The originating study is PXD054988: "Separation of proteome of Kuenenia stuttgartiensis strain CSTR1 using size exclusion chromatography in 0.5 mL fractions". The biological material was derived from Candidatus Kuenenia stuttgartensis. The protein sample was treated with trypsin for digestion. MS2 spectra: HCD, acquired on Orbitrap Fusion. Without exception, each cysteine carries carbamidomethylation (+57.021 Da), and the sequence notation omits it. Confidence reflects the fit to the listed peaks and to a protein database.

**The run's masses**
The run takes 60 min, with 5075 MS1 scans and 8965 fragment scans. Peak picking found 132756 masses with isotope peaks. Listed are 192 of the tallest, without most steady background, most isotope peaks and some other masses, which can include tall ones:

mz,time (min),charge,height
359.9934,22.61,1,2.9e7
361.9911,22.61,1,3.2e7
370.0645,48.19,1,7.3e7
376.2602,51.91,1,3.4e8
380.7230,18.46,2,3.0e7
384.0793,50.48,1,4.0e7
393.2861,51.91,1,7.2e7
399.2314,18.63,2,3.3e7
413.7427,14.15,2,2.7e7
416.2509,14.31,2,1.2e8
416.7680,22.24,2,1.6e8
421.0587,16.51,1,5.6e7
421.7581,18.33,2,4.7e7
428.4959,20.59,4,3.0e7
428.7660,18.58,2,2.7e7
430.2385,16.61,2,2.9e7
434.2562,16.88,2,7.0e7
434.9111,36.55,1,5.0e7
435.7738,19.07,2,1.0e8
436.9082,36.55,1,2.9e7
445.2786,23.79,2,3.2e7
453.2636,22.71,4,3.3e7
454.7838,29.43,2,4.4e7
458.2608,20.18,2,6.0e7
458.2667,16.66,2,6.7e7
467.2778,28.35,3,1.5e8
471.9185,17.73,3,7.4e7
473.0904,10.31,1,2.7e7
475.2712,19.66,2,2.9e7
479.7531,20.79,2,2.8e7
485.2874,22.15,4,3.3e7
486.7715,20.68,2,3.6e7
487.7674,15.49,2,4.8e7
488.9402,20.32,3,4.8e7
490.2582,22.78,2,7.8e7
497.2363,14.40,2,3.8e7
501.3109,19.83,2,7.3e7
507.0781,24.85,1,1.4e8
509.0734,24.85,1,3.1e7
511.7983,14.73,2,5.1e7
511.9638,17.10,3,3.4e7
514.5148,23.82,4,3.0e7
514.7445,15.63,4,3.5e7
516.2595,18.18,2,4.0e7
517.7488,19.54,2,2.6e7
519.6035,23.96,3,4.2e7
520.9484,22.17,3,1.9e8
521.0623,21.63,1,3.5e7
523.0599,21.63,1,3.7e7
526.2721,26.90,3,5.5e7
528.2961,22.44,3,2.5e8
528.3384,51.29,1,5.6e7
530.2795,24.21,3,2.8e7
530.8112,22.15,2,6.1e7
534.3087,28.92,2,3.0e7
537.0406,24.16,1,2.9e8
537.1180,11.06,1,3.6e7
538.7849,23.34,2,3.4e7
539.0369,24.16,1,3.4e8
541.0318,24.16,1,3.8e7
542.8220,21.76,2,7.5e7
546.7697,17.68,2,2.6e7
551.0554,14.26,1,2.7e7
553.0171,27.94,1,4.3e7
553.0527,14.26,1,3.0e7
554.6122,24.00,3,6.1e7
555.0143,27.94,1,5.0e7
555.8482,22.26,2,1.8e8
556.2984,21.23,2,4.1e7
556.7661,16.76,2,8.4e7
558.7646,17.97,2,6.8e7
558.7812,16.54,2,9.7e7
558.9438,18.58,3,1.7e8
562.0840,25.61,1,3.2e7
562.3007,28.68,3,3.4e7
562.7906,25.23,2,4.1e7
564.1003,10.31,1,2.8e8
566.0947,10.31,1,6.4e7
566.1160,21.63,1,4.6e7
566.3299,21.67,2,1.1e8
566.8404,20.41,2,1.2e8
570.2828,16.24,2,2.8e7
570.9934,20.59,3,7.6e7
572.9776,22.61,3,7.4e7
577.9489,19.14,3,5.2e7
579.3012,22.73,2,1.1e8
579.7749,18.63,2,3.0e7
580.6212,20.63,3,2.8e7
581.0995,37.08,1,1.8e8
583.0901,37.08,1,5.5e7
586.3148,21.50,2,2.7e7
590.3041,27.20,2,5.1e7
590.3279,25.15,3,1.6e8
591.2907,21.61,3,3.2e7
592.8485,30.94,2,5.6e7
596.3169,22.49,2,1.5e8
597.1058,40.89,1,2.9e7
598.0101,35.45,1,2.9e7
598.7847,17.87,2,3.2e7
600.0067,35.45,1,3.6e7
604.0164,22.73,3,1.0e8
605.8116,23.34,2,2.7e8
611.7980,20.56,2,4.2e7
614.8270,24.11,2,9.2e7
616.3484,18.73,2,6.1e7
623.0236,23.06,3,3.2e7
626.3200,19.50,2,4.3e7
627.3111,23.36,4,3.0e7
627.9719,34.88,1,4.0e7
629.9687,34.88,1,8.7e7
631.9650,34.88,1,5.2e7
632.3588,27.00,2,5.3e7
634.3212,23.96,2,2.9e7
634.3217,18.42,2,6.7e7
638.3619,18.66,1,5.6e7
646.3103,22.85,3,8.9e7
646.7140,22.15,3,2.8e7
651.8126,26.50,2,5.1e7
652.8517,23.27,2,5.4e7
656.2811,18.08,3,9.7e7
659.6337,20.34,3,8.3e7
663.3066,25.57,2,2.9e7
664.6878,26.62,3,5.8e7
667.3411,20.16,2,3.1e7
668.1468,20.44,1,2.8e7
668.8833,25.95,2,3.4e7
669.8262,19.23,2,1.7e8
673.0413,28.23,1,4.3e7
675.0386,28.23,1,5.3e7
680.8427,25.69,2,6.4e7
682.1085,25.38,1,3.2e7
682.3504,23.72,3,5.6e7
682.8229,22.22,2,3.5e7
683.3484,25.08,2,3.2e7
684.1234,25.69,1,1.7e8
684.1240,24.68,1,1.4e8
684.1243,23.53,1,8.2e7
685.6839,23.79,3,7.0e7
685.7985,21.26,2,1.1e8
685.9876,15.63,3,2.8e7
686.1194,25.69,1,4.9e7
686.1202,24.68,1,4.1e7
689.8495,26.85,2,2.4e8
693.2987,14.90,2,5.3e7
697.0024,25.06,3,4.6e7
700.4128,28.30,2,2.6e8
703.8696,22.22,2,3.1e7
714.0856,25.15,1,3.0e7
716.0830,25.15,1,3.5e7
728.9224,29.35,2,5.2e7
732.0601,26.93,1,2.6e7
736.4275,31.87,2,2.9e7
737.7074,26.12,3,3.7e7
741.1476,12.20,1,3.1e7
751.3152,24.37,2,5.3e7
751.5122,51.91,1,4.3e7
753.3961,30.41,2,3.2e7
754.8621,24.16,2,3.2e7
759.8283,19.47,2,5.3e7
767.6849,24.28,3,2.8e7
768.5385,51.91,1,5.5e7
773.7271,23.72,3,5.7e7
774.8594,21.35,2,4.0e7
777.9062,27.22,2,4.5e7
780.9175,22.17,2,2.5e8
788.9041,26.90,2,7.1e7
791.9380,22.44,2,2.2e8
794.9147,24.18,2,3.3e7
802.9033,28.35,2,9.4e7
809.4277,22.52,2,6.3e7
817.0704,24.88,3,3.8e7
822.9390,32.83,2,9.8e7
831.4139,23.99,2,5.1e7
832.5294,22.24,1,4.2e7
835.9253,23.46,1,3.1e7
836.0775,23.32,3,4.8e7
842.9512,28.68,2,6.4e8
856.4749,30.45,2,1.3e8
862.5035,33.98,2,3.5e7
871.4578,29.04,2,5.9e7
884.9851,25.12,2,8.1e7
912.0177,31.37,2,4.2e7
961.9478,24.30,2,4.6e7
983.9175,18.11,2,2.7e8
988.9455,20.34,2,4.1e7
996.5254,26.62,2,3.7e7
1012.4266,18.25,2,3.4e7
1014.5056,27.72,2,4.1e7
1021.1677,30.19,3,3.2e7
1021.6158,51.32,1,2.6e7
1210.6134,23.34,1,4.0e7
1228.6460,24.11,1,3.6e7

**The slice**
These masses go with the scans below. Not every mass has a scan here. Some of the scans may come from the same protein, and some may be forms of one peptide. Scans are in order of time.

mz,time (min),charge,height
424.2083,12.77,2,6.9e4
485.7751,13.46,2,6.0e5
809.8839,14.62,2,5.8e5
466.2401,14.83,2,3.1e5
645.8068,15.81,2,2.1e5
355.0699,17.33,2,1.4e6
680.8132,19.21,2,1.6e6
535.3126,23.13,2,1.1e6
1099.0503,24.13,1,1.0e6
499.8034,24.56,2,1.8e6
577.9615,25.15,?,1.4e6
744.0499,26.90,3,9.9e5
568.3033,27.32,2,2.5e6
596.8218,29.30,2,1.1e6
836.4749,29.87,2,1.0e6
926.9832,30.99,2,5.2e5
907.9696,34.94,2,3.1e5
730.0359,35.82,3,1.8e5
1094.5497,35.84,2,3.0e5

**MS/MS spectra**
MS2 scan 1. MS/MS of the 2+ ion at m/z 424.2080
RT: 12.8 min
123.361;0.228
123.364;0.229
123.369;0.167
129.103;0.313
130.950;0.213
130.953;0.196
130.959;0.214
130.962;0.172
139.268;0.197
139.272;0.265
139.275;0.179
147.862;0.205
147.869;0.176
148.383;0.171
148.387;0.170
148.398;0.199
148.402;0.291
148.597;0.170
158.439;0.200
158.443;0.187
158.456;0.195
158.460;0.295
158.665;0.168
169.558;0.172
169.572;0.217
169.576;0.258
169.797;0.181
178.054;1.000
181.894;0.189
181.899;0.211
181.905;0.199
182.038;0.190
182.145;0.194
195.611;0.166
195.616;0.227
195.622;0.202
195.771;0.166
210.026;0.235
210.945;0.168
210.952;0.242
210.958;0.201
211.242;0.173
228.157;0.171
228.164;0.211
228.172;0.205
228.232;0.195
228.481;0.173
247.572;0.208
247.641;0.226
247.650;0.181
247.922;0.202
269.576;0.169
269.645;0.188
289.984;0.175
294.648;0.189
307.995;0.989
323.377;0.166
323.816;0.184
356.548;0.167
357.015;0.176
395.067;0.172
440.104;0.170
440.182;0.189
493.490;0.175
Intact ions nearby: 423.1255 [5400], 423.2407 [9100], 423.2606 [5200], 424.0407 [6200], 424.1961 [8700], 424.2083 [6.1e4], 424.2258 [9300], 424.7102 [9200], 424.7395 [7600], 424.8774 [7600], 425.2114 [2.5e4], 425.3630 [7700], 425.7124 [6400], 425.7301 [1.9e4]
What each peak is: no ion series assigned
Putative peptide: unidentified

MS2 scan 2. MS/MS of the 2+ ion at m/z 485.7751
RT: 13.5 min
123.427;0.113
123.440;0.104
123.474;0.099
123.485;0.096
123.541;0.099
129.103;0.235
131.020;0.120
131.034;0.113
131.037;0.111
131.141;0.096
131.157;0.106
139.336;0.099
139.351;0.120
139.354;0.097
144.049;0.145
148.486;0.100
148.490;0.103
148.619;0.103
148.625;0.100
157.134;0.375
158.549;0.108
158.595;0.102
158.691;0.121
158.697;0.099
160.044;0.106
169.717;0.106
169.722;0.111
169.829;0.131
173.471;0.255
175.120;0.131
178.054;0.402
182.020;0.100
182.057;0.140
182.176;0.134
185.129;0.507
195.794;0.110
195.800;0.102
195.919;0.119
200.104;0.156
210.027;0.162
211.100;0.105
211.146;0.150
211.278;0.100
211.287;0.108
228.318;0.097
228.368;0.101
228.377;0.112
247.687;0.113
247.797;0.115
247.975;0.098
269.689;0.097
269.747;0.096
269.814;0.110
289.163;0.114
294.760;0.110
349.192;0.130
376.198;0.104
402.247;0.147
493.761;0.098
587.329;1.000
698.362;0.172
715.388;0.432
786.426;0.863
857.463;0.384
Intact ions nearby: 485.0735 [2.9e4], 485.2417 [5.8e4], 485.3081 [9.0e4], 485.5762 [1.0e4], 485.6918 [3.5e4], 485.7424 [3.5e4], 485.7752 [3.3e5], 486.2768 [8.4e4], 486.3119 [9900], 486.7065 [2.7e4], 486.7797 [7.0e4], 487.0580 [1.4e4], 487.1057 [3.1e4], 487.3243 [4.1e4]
What each peak is: 157.134 (a2), 175.120 (y1), 185.129 (b2), 289.163 (y2), 402.247 (y3), 587.329 (y5), 698.362 (y6-17), 715.388 (y6), 786.426 (y7), 857.463 (y8)
Putative peptide: LAAQGQINR 0.99

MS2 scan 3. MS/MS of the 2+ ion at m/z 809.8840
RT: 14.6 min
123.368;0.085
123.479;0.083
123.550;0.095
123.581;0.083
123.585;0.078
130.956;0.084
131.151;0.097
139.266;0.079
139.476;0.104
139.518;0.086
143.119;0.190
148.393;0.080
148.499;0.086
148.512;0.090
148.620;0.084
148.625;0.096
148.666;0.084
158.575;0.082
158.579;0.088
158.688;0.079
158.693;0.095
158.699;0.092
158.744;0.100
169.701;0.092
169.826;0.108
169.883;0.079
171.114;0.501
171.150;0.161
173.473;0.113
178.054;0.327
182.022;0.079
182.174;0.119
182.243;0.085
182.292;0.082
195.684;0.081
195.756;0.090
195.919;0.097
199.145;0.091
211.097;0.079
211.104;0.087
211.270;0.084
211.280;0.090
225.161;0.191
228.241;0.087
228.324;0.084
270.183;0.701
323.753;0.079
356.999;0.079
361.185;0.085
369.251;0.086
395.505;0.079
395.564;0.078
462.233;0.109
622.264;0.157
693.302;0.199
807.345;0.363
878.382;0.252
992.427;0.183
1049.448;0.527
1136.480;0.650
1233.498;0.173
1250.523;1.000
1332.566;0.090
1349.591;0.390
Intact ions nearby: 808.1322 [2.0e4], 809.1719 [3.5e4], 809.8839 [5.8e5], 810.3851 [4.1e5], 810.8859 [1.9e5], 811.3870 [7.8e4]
What each peak is: 143.119 (a2), 171.114 (b2), 171.150 (internal VV-28), 199.145 (internal VV), 270.183 (b3), 361.185 (y3), 369.251 (b4), 462.233 (y4), 622.264 (y5), 693.302 (y6), 807.345 (y7), 878.382 (y8), 992.427 (y9), 1049.448 (y10), 1136.480 (y11), 1233.498 (y12-17), 1250.523 (y12), 1332.566 (y13-17), 1349.591 (y13)
Putative peptide: AVVVNSGNANACTGER 0.99

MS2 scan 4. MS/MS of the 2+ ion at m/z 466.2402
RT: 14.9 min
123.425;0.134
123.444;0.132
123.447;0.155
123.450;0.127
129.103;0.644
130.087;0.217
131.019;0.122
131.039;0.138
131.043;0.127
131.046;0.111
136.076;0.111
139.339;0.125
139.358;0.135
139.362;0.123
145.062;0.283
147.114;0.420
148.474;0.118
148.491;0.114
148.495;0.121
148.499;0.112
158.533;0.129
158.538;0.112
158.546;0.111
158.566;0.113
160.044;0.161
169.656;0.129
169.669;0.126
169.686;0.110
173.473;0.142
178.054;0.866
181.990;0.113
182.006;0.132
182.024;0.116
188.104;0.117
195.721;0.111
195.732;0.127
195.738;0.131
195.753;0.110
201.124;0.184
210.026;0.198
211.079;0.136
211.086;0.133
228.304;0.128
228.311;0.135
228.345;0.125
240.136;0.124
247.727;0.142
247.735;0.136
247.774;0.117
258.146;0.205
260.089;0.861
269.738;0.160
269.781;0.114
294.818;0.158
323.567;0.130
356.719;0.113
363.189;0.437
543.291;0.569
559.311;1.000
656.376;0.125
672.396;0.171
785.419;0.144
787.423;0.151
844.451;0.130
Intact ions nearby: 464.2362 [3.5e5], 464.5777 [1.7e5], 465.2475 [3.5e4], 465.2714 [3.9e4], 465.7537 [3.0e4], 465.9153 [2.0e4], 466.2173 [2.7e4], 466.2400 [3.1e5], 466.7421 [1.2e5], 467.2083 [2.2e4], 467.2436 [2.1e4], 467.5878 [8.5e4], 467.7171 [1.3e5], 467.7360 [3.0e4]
What each peak is: 129.103 (y1-18), 130.087 (y1-17), 145.062 (b2), 147.114 (y1), 258.146 (y2-18), 260.089 (b3), 363.189 (y3), 559.311 (y5), 672.396 (y6), 787.423 (y7), 844.451 (y8)
Putative peptide: SGDLPVSEK 0.99

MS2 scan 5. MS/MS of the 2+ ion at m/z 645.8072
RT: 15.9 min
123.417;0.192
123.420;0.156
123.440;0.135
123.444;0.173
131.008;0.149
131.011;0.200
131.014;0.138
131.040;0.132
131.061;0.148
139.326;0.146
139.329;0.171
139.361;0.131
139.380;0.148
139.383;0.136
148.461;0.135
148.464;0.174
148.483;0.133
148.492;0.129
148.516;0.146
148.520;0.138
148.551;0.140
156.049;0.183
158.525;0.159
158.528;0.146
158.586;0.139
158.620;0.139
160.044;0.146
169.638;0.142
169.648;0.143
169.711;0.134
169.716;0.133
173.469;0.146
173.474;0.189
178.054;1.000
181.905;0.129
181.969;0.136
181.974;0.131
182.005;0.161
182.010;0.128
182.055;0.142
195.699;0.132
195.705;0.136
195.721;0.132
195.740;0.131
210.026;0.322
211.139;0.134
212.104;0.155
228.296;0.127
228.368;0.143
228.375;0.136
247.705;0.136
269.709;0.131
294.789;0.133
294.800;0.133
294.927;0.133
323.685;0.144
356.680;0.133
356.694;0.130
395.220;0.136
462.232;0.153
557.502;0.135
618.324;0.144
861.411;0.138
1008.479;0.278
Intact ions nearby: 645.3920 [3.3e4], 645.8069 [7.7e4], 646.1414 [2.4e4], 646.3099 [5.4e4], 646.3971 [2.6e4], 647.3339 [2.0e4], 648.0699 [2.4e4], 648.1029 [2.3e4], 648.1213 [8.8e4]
What each peak is: 212.104 (b2), 462.232 (y5), 618.324 (y7), 861.411 (y9), 1008.479 (y10)
Putative peptide: NPAFNEGVSGNGK 0.90

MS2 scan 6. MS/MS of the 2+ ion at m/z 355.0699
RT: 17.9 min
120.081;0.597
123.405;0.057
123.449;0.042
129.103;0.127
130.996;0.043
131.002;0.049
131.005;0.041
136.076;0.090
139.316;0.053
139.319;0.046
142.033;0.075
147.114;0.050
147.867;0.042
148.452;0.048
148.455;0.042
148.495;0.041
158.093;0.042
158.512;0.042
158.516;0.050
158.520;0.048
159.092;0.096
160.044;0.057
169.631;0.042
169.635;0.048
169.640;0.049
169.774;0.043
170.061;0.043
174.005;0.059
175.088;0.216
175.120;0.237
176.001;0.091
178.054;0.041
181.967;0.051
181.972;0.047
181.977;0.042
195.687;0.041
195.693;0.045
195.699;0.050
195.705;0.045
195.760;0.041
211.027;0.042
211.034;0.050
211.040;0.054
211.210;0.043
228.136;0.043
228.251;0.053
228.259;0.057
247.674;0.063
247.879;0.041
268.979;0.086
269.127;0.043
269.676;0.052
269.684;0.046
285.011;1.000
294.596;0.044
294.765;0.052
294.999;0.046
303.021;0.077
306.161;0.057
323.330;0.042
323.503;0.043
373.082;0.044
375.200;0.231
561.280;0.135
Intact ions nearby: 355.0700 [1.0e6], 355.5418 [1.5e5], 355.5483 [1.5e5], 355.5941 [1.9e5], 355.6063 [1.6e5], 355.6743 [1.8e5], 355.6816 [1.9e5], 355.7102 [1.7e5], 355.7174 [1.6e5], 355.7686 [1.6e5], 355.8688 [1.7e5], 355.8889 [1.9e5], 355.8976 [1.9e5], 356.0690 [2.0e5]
What each peak is: no ion series assigned
Putative peptide: not identified

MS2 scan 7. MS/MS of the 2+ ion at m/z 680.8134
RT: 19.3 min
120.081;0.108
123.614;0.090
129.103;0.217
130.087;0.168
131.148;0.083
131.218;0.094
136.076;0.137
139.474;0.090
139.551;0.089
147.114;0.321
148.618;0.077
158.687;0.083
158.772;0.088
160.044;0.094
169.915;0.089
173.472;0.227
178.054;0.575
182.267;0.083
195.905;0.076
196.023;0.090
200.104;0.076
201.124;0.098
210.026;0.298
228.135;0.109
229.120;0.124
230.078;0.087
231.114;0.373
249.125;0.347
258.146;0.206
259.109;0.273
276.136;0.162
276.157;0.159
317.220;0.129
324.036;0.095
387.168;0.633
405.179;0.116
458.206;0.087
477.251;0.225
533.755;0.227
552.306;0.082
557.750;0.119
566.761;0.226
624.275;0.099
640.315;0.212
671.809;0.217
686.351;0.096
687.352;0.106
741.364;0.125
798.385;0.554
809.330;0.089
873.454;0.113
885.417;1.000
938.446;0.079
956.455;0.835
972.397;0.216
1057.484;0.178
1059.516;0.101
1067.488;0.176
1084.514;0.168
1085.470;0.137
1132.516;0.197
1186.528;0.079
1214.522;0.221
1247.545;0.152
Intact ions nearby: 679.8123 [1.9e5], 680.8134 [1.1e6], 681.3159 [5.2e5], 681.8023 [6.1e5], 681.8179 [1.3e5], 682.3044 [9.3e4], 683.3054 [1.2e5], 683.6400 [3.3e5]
What each peak is: 120.081 (imm F), 129.103 (y1-18), 130.087 (y1-17), 136.076 (imm Y), 147.114 (y1), 200.104 (internal QA), 249.125 (a2), 259.109 (b2-18), 276.136 (internal FQ), 317.220 (y3), 387.168 (b3-18), 405.179 (b3), 458.206 (b4-18), 477.251 (y4), 533.755 (y10-18^2), 640.315 (y5), 671.809 (precursor-18^2), 741.364 (y6), 798.385 (y7), 885.417 (y8), 938.446 (y9-18), 956.455 (y9), 1067.488 (y10-17), 1084.514 (y10), 1186.528 (a11), 1214.522 (b11)
Putative peptide: EFQASGTYCGIK 0.99

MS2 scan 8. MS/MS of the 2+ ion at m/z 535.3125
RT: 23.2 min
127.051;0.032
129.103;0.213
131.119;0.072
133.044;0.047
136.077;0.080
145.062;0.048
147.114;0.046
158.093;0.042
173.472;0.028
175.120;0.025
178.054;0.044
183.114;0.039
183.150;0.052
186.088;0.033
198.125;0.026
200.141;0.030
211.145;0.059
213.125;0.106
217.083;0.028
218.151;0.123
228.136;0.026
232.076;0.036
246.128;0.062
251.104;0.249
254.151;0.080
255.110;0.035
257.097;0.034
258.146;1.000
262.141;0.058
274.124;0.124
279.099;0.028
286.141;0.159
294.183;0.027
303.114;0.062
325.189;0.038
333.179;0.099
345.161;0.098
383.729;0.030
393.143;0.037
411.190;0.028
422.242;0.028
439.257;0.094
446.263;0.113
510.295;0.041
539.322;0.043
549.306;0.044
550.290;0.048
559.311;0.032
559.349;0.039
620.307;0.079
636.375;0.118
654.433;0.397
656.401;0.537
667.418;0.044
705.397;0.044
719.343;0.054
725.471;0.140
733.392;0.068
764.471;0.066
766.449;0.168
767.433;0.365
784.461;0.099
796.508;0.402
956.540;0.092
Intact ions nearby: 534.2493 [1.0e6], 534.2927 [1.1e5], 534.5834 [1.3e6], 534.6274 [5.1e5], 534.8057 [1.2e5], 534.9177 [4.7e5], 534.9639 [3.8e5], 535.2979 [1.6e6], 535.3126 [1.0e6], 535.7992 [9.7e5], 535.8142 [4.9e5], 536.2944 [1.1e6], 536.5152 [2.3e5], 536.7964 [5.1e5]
What each peak is: 133.044 (imm C(cam)), 158.093 (y1-17), 175.120 (y1), 246.128 (a2), 274.124 (b2), 303.114 (internal CAA), 345.161 (b3), 654.433 (y6), 725.471 (y7), 796.508 (y8), 956.540 (y9)
Putative peptide: ICAAPVLLGR 0.99

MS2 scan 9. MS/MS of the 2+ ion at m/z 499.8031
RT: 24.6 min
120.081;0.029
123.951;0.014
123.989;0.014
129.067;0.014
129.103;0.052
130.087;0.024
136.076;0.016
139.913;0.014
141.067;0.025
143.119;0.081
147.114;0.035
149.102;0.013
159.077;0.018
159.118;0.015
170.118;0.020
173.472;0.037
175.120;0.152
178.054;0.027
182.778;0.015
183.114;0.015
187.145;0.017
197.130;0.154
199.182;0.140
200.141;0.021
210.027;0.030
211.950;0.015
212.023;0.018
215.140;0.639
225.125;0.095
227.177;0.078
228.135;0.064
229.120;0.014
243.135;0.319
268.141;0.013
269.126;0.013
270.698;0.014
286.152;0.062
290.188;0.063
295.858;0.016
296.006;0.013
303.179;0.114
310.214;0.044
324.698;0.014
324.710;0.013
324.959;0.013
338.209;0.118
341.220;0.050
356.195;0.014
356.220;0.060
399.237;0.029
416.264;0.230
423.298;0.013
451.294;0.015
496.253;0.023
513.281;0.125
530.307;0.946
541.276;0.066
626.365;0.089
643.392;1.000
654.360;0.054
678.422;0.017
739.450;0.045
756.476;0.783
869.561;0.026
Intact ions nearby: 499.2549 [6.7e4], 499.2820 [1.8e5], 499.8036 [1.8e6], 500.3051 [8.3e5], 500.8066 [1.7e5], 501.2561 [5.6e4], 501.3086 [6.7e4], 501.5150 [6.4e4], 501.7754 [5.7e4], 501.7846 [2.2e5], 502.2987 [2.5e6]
What each peak is: 175.120 (y1), 199.182 (internal LL-28), 200.141 (internal LN-28), 215.140 (a2), 225.125 (b2-18), 227.177 (internal LL), 228.135 (internal LN), 243.135 (b2), 286.152 (y2-17), 303.179 (y2), 338.209 (b3-18), 341.220 (internal LLN), 356.195 (internal NLQ), 356.220 (b3), 399.237 (y3-17), 416.264 (y3), 451.294 (b4-18), 513.281 (y4-17), 530.307 (y4), 626.365 (y5-17), 643.392 (y5), 678.422 (b6-18), 739.450 (y6-17), 756.476 (y6), 869.561 (y7)
Putative peptide: ELLLNLQR 0.99

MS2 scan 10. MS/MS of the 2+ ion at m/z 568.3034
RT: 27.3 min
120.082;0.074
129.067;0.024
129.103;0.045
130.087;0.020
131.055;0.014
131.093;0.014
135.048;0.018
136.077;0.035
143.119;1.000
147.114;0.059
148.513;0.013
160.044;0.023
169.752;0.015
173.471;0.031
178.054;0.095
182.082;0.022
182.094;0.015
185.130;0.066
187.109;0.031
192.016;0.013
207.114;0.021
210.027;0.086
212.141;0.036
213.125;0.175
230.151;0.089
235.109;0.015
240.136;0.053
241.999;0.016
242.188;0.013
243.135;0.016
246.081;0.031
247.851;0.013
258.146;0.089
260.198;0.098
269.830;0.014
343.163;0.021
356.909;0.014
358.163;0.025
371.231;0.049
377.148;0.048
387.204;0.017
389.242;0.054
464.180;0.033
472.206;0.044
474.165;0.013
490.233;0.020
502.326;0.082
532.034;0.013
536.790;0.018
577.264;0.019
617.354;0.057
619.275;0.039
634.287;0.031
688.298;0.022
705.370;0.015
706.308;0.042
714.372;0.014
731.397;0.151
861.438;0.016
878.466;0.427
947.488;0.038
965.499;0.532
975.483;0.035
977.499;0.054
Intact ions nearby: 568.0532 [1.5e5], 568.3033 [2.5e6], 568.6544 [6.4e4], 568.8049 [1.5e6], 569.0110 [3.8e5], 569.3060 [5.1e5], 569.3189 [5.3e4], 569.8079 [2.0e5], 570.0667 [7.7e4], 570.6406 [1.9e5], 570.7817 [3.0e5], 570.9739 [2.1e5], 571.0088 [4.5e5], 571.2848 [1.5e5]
What each peak is: 120.082 (imm F), 129.103 (y1-18), 130.087 (y1-17), 147.114 (y1), 235.109 (a2), 242.188 (y2-18), 260.198 (y2), 371.231 (y3-18), 389.242 (y3), 502.326 (y4), 634.287 (b6)
Putative peptide: DFSGNLIEIK 0.75; or anything else 0.25

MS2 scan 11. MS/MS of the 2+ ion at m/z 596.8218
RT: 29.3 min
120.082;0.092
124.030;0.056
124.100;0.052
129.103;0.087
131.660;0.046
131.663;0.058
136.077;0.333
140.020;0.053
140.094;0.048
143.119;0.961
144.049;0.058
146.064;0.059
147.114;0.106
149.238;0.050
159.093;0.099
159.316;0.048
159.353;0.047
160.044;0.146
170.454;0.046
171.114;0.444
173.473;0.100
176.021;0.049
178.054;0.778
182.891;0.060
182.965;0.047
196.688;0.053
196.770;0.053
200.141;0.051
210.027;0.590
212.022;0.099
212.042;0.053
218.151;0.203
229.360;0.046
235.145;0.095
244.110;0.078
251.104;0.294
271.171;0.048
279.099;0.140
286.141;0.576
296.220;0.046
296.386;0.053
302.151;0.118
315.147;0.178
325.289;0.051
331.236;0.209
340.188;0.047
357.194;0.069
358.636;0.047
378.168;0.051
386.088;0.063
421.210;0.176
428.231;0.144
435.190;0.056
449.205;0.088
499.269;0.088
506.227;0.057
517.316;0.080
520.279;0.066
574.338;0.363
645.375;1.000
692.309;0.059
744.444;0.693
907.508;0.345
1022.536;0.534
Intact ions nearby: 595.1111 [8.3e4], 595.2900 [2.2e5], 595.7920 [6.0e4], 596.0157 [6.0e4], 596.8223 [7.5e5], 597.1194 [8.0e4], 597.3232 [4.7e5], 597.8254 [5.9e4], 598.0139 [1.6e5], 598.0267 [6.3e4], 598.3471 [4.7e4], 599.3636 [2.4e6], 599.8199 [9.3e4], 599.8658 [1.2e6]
What each peak is: 129.103 (y1-18), 136.077 (imm Y), 143.119 (a2), 147.114 (y1), 159.093 (imm W), 171.114 (b2), 200.141 (y2-18), 218.151 (y2), 244.110 (internal GW), 251.104 (internal DY-28), 279.099 (internal DY), 286.141 (b3), 315.147 (internal AGW), 331.236 (y3), 357.194 (internal GWL), 378.168 (internal DYV), 421.210 (a4), 428.231 (internal AGWL), 449.205 (b4), 517.316 (y4), 574.338 (y5), 645.375 (y6), 744.444 (y7), 907.508 (y8), 1022.536 (y9)
Putative peptide: GLDYVAGWLAK 0.99

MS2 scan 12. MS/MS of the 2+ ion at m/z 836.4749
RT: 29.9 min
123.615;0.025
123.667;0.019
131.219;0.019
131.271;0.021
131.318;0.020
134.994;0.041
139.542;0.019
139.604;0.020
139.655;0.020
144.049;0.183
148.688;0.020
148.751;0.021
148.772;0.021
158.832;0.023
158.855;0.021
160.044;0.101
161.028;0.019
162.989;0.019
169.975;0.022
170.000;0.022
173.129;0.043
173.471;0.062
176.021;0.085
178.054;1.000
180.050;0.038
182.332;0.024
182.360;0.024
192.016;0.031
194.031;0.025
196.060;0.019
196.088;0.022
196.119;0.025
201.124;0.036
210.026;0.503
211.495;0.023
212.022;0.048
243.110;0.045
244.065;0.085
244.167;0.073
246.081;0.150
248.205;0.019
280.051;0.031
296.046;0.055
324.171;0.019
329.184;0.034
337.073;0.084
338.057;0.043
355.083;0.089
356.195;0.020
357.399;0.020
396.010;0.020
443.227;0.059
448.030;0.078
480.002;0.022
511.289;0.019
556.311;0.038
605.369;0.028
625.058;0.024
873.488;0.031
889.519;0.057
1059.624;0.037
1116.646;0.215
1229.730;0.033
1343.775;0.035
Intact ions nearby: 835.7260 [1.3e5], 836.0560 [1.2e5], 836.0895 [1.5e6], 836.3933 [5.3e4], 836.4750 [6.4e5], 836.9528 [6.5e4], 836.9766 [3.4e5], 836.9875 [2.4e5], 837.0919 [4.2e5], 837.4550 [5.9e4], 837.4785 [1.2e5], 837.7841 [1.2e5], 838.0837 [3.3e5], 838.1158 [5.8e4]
What each peak is: 173.129 (a2), 201.124 (b2), 244.167 (y2), 329.184 (b3), 443.227 (b4), 556.311 (b5), 605.369 (y5), 889.519 (y8), 1059.624 (y10), 1116.646 (y11), 1229.730 (y12), 1343.775 (y13)
Putative peptide: SLQNIGGIANVTFLPK 0.99

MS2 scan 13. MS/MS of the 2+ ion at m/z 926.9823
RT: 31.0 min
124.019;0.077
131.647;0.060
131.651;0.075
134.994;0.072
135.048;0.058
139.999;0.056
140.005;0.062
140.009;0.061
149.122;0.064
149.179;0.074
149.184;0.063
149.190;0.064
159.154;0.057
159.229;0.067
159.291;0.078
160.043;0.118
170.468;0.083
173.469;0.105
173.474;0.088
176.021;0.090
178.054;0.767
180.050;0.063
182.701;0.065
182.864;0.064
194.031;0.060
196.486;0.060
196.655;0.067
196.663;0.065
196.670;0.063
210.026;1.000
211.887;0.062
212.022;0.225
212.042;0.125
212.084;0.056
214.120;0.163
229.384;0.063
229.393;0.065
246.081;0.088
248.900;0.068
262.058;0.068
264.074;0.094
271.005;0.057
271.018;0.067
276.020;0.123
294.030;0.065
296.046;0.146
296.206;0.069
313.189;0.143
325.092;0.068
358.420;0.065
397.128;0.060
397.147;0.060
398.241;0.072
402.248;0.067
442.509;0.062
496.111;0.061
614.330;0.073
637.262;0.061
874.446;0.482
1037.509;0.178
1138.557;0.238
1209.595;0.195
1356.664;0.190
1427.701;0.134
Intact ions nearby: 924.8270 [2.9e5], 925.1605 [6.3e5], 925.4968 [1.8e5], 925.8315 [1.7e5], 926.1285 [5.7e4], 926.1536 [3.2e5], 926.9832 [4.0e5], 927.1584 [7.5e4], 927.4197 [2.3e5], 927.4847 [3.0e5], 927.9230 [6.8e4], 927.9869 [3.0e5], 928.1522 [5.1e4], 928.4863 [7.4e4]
What each peak is: 214.120 (b2), 313.189 (b3), 398.241 (internal NVLA), 402.248 (y3), 614.330 (y5), 874.446 (y7), 1037.509 (y8), 1138.557 (y9), 1209.595 (y10), 1356.664 (y11), 1427.701 (y12)
Putative peptide: VNVLAFATYPYPDNIR 0.99

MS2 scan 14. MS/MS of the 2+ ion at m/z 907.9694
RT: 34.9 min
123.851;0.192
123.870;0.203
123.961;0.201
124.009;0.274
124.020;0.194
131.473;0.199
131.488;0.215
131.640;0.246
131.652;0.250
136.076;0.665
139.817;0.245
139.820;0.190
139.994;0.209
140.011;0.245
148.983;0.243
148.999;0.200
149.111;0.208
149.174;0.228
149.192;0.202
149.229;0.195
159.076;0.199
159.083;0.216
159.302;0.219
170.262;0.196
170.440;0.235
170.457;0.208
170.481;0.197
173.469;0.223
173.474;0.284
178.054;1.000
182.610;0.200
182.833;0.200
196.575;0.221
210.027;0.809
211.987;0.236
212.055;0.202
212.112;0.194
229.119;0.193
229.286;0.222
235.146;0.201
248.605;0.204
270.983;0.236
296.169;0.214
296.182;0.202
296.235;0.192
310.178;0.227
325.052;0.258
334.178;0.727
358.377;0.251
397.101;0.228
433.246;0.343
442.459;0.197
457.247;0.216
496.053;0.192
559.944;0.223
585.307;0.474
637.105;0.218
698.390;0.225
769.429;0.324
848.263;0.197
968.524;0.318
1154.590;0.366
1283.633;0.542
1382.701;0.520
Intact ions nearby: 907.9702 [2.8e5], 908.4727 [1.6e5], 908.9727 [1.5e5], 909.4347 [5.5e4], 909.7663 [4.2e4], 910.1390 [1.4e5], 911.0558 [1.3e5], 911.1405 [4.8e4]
What each peak is: 136.076 (imm Y), 310.178 (y2), 334.178 (b3), 433.246 (b4), 457.247 (y3), 585.307 (y5), 698.390 (y6), 769.429 (y7), 968.524 (y9), 1154.590 (y11), 1283.633 (y12), 1382.701 (y13)
Putative peptide: GLYVVEDAAQAIGAFYK 0.99

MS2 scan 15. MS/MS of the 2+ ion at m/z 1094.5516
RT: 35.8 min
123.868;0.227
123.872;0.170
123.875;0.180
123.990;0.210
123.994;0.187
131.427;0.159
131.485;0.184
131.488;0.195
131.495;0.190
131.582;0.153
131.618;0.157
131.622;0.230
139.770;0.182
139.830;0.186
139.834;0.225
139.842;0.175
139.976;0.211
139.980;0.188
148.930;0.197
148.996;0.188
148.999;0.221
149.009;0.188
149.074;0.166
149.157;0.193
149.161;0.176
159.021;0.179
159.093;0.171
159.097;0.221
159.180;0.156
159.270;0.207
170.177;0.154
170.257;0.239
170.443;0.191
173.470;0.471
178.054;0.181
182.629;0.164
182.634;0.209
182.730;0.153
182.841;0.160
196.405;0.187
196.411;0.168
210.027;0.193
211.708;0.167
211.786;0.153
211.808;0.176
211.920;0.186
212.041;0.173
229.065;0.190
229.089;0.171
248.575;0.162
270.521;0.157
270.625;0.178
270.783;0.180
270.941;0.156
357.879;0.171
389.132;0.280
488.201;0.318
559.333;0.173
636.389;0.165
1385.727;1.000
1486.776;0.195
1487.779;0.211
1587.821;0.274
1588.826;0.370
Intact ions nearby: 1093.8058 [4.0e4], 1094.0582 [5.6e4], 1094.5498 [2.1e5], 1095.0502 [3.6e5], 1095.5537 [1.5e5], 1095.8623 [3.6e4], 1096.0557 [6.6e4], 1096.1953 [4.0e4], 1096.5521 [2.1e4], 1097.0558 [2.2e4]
What each peak is: 389.132 (b4), 488.201 (b5), 1385.727 (y13), 1486.776 (y14), 1487.779 (y14+i), 1587.821 (y15), 1588.826 (y15+i)
Putative peptide: SGDEVITTPFTFFATAGSIAR 0.90

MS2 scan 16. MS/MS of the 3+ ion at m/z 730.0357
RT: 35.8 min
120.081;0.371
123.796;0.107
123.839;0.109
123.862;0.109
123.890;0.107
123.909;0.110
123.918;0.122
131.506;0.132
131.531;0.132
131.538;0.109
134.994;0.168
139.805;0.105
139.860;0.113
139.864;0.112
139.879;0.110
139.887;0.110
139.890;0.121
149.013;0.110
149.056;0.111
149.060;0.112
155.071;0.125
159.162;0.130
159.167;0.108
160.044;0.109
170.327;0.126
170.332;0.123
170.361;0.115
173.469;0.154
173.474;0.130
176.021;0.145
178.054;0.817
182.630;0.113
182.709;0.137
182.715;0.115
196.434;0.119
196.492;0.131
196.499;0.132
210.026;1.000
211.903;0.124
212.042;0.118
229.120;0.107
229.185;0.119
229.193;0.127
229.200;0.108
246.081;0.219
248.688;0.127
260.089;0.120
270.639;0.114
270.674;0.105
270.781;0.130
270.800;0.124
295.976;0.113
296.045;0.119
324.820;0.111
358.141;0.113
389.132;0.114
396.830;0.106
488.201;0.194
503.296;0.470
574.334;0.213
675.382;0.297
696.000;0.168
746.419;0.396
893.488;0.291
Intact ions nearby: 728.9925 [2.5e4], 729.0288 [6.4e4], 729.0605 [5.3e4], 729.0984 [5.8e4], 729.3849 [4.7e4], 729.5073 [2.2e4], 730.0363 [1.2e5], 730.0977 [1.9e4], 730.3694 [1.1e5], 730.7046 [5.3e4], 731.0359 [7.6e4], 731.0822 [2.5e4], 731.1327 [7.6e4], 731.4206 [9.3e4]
What each peak is: 120.081 (imm F), 260.089 (b3), 389.132 (b4), 488.201 (b5), 503.296 (y5), 574.334 (y6), 675.382 (y7), 746.419 (y8), 893.488 (y9)
Putative peptide: SGDEVITTPFTFFATAGSIAR 0.90

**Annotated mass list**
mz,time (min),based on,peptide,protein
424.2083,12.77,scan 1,not assigned,-
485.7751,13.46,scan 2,LAAQGQINR,anmK
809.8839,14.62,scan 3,AVVVNSGNANACTGER,argJ
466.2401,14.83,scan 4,SGDLPVSEK,degT
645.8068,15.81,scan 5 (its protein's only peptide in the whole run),NPAFNEGVSGNGK,Rhamnogalacturonan lyase domain-containing protein (Q1PZE4) (rests on one peptide)
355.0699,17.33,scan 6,not assigned,-
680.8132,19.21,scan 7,EFQASGTYCGIK,argJ
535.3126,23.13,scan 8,ICAAPVLLGR,argJ
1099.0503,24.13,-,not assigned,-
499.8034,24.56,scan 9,ELLLNLQR,anmK
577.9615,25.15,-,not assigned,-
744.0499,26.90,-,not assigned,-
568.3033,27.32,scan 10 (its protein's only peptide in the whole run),DFSGNLIEIK (uncertain),"Putative methylmalonyl-CoA epimerase (Q1Q4U2), if the peptide is right (rests on one peptide)"
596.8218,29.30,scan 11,GLDYVAGWLAK,argJ
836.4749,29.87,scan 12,SLQNIGGIANVTFLPK,anmK
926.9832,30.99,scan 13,VNVLAFATYPYPDNIR,anmK
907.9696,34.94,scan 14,GLYVVEDAAQAIGAFYK,degT
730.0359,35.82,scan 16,SGDEVITTPFTFFATAGSIAR,degT
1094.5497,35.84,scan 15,SGDEVITTPFTFFATAGSIAR,degT

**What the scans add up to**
- Scans 2, 9, 12 and 13: 4 peptides of Anhydro-N-acetylmuramic acid kinase (anmK, Q1PWE6, Kuenenia stuttgartiensis). These scans cover residues 44-59, 193-208 and 247-263 of its 411 residues.
- Scans 3, 7, 8 and 11: 4 peptides of Arginine biosynthesis bifunctional protein ArgJ (argJ, Q1PZS8, Kuenenia stuttgartiensis). These scans cover residues 22-33, 61-70, 80-95 and 267-277 of its 411 residues.
- Scans 4, 14, 15 and 16: 3 peptides of Pleiotropic regulatory protein (degT, A0A6G7GIN7, Kuenenia stuttgartiensis). These scans cover residues 75-95, 151-167 and 327-335 of its 368 residues.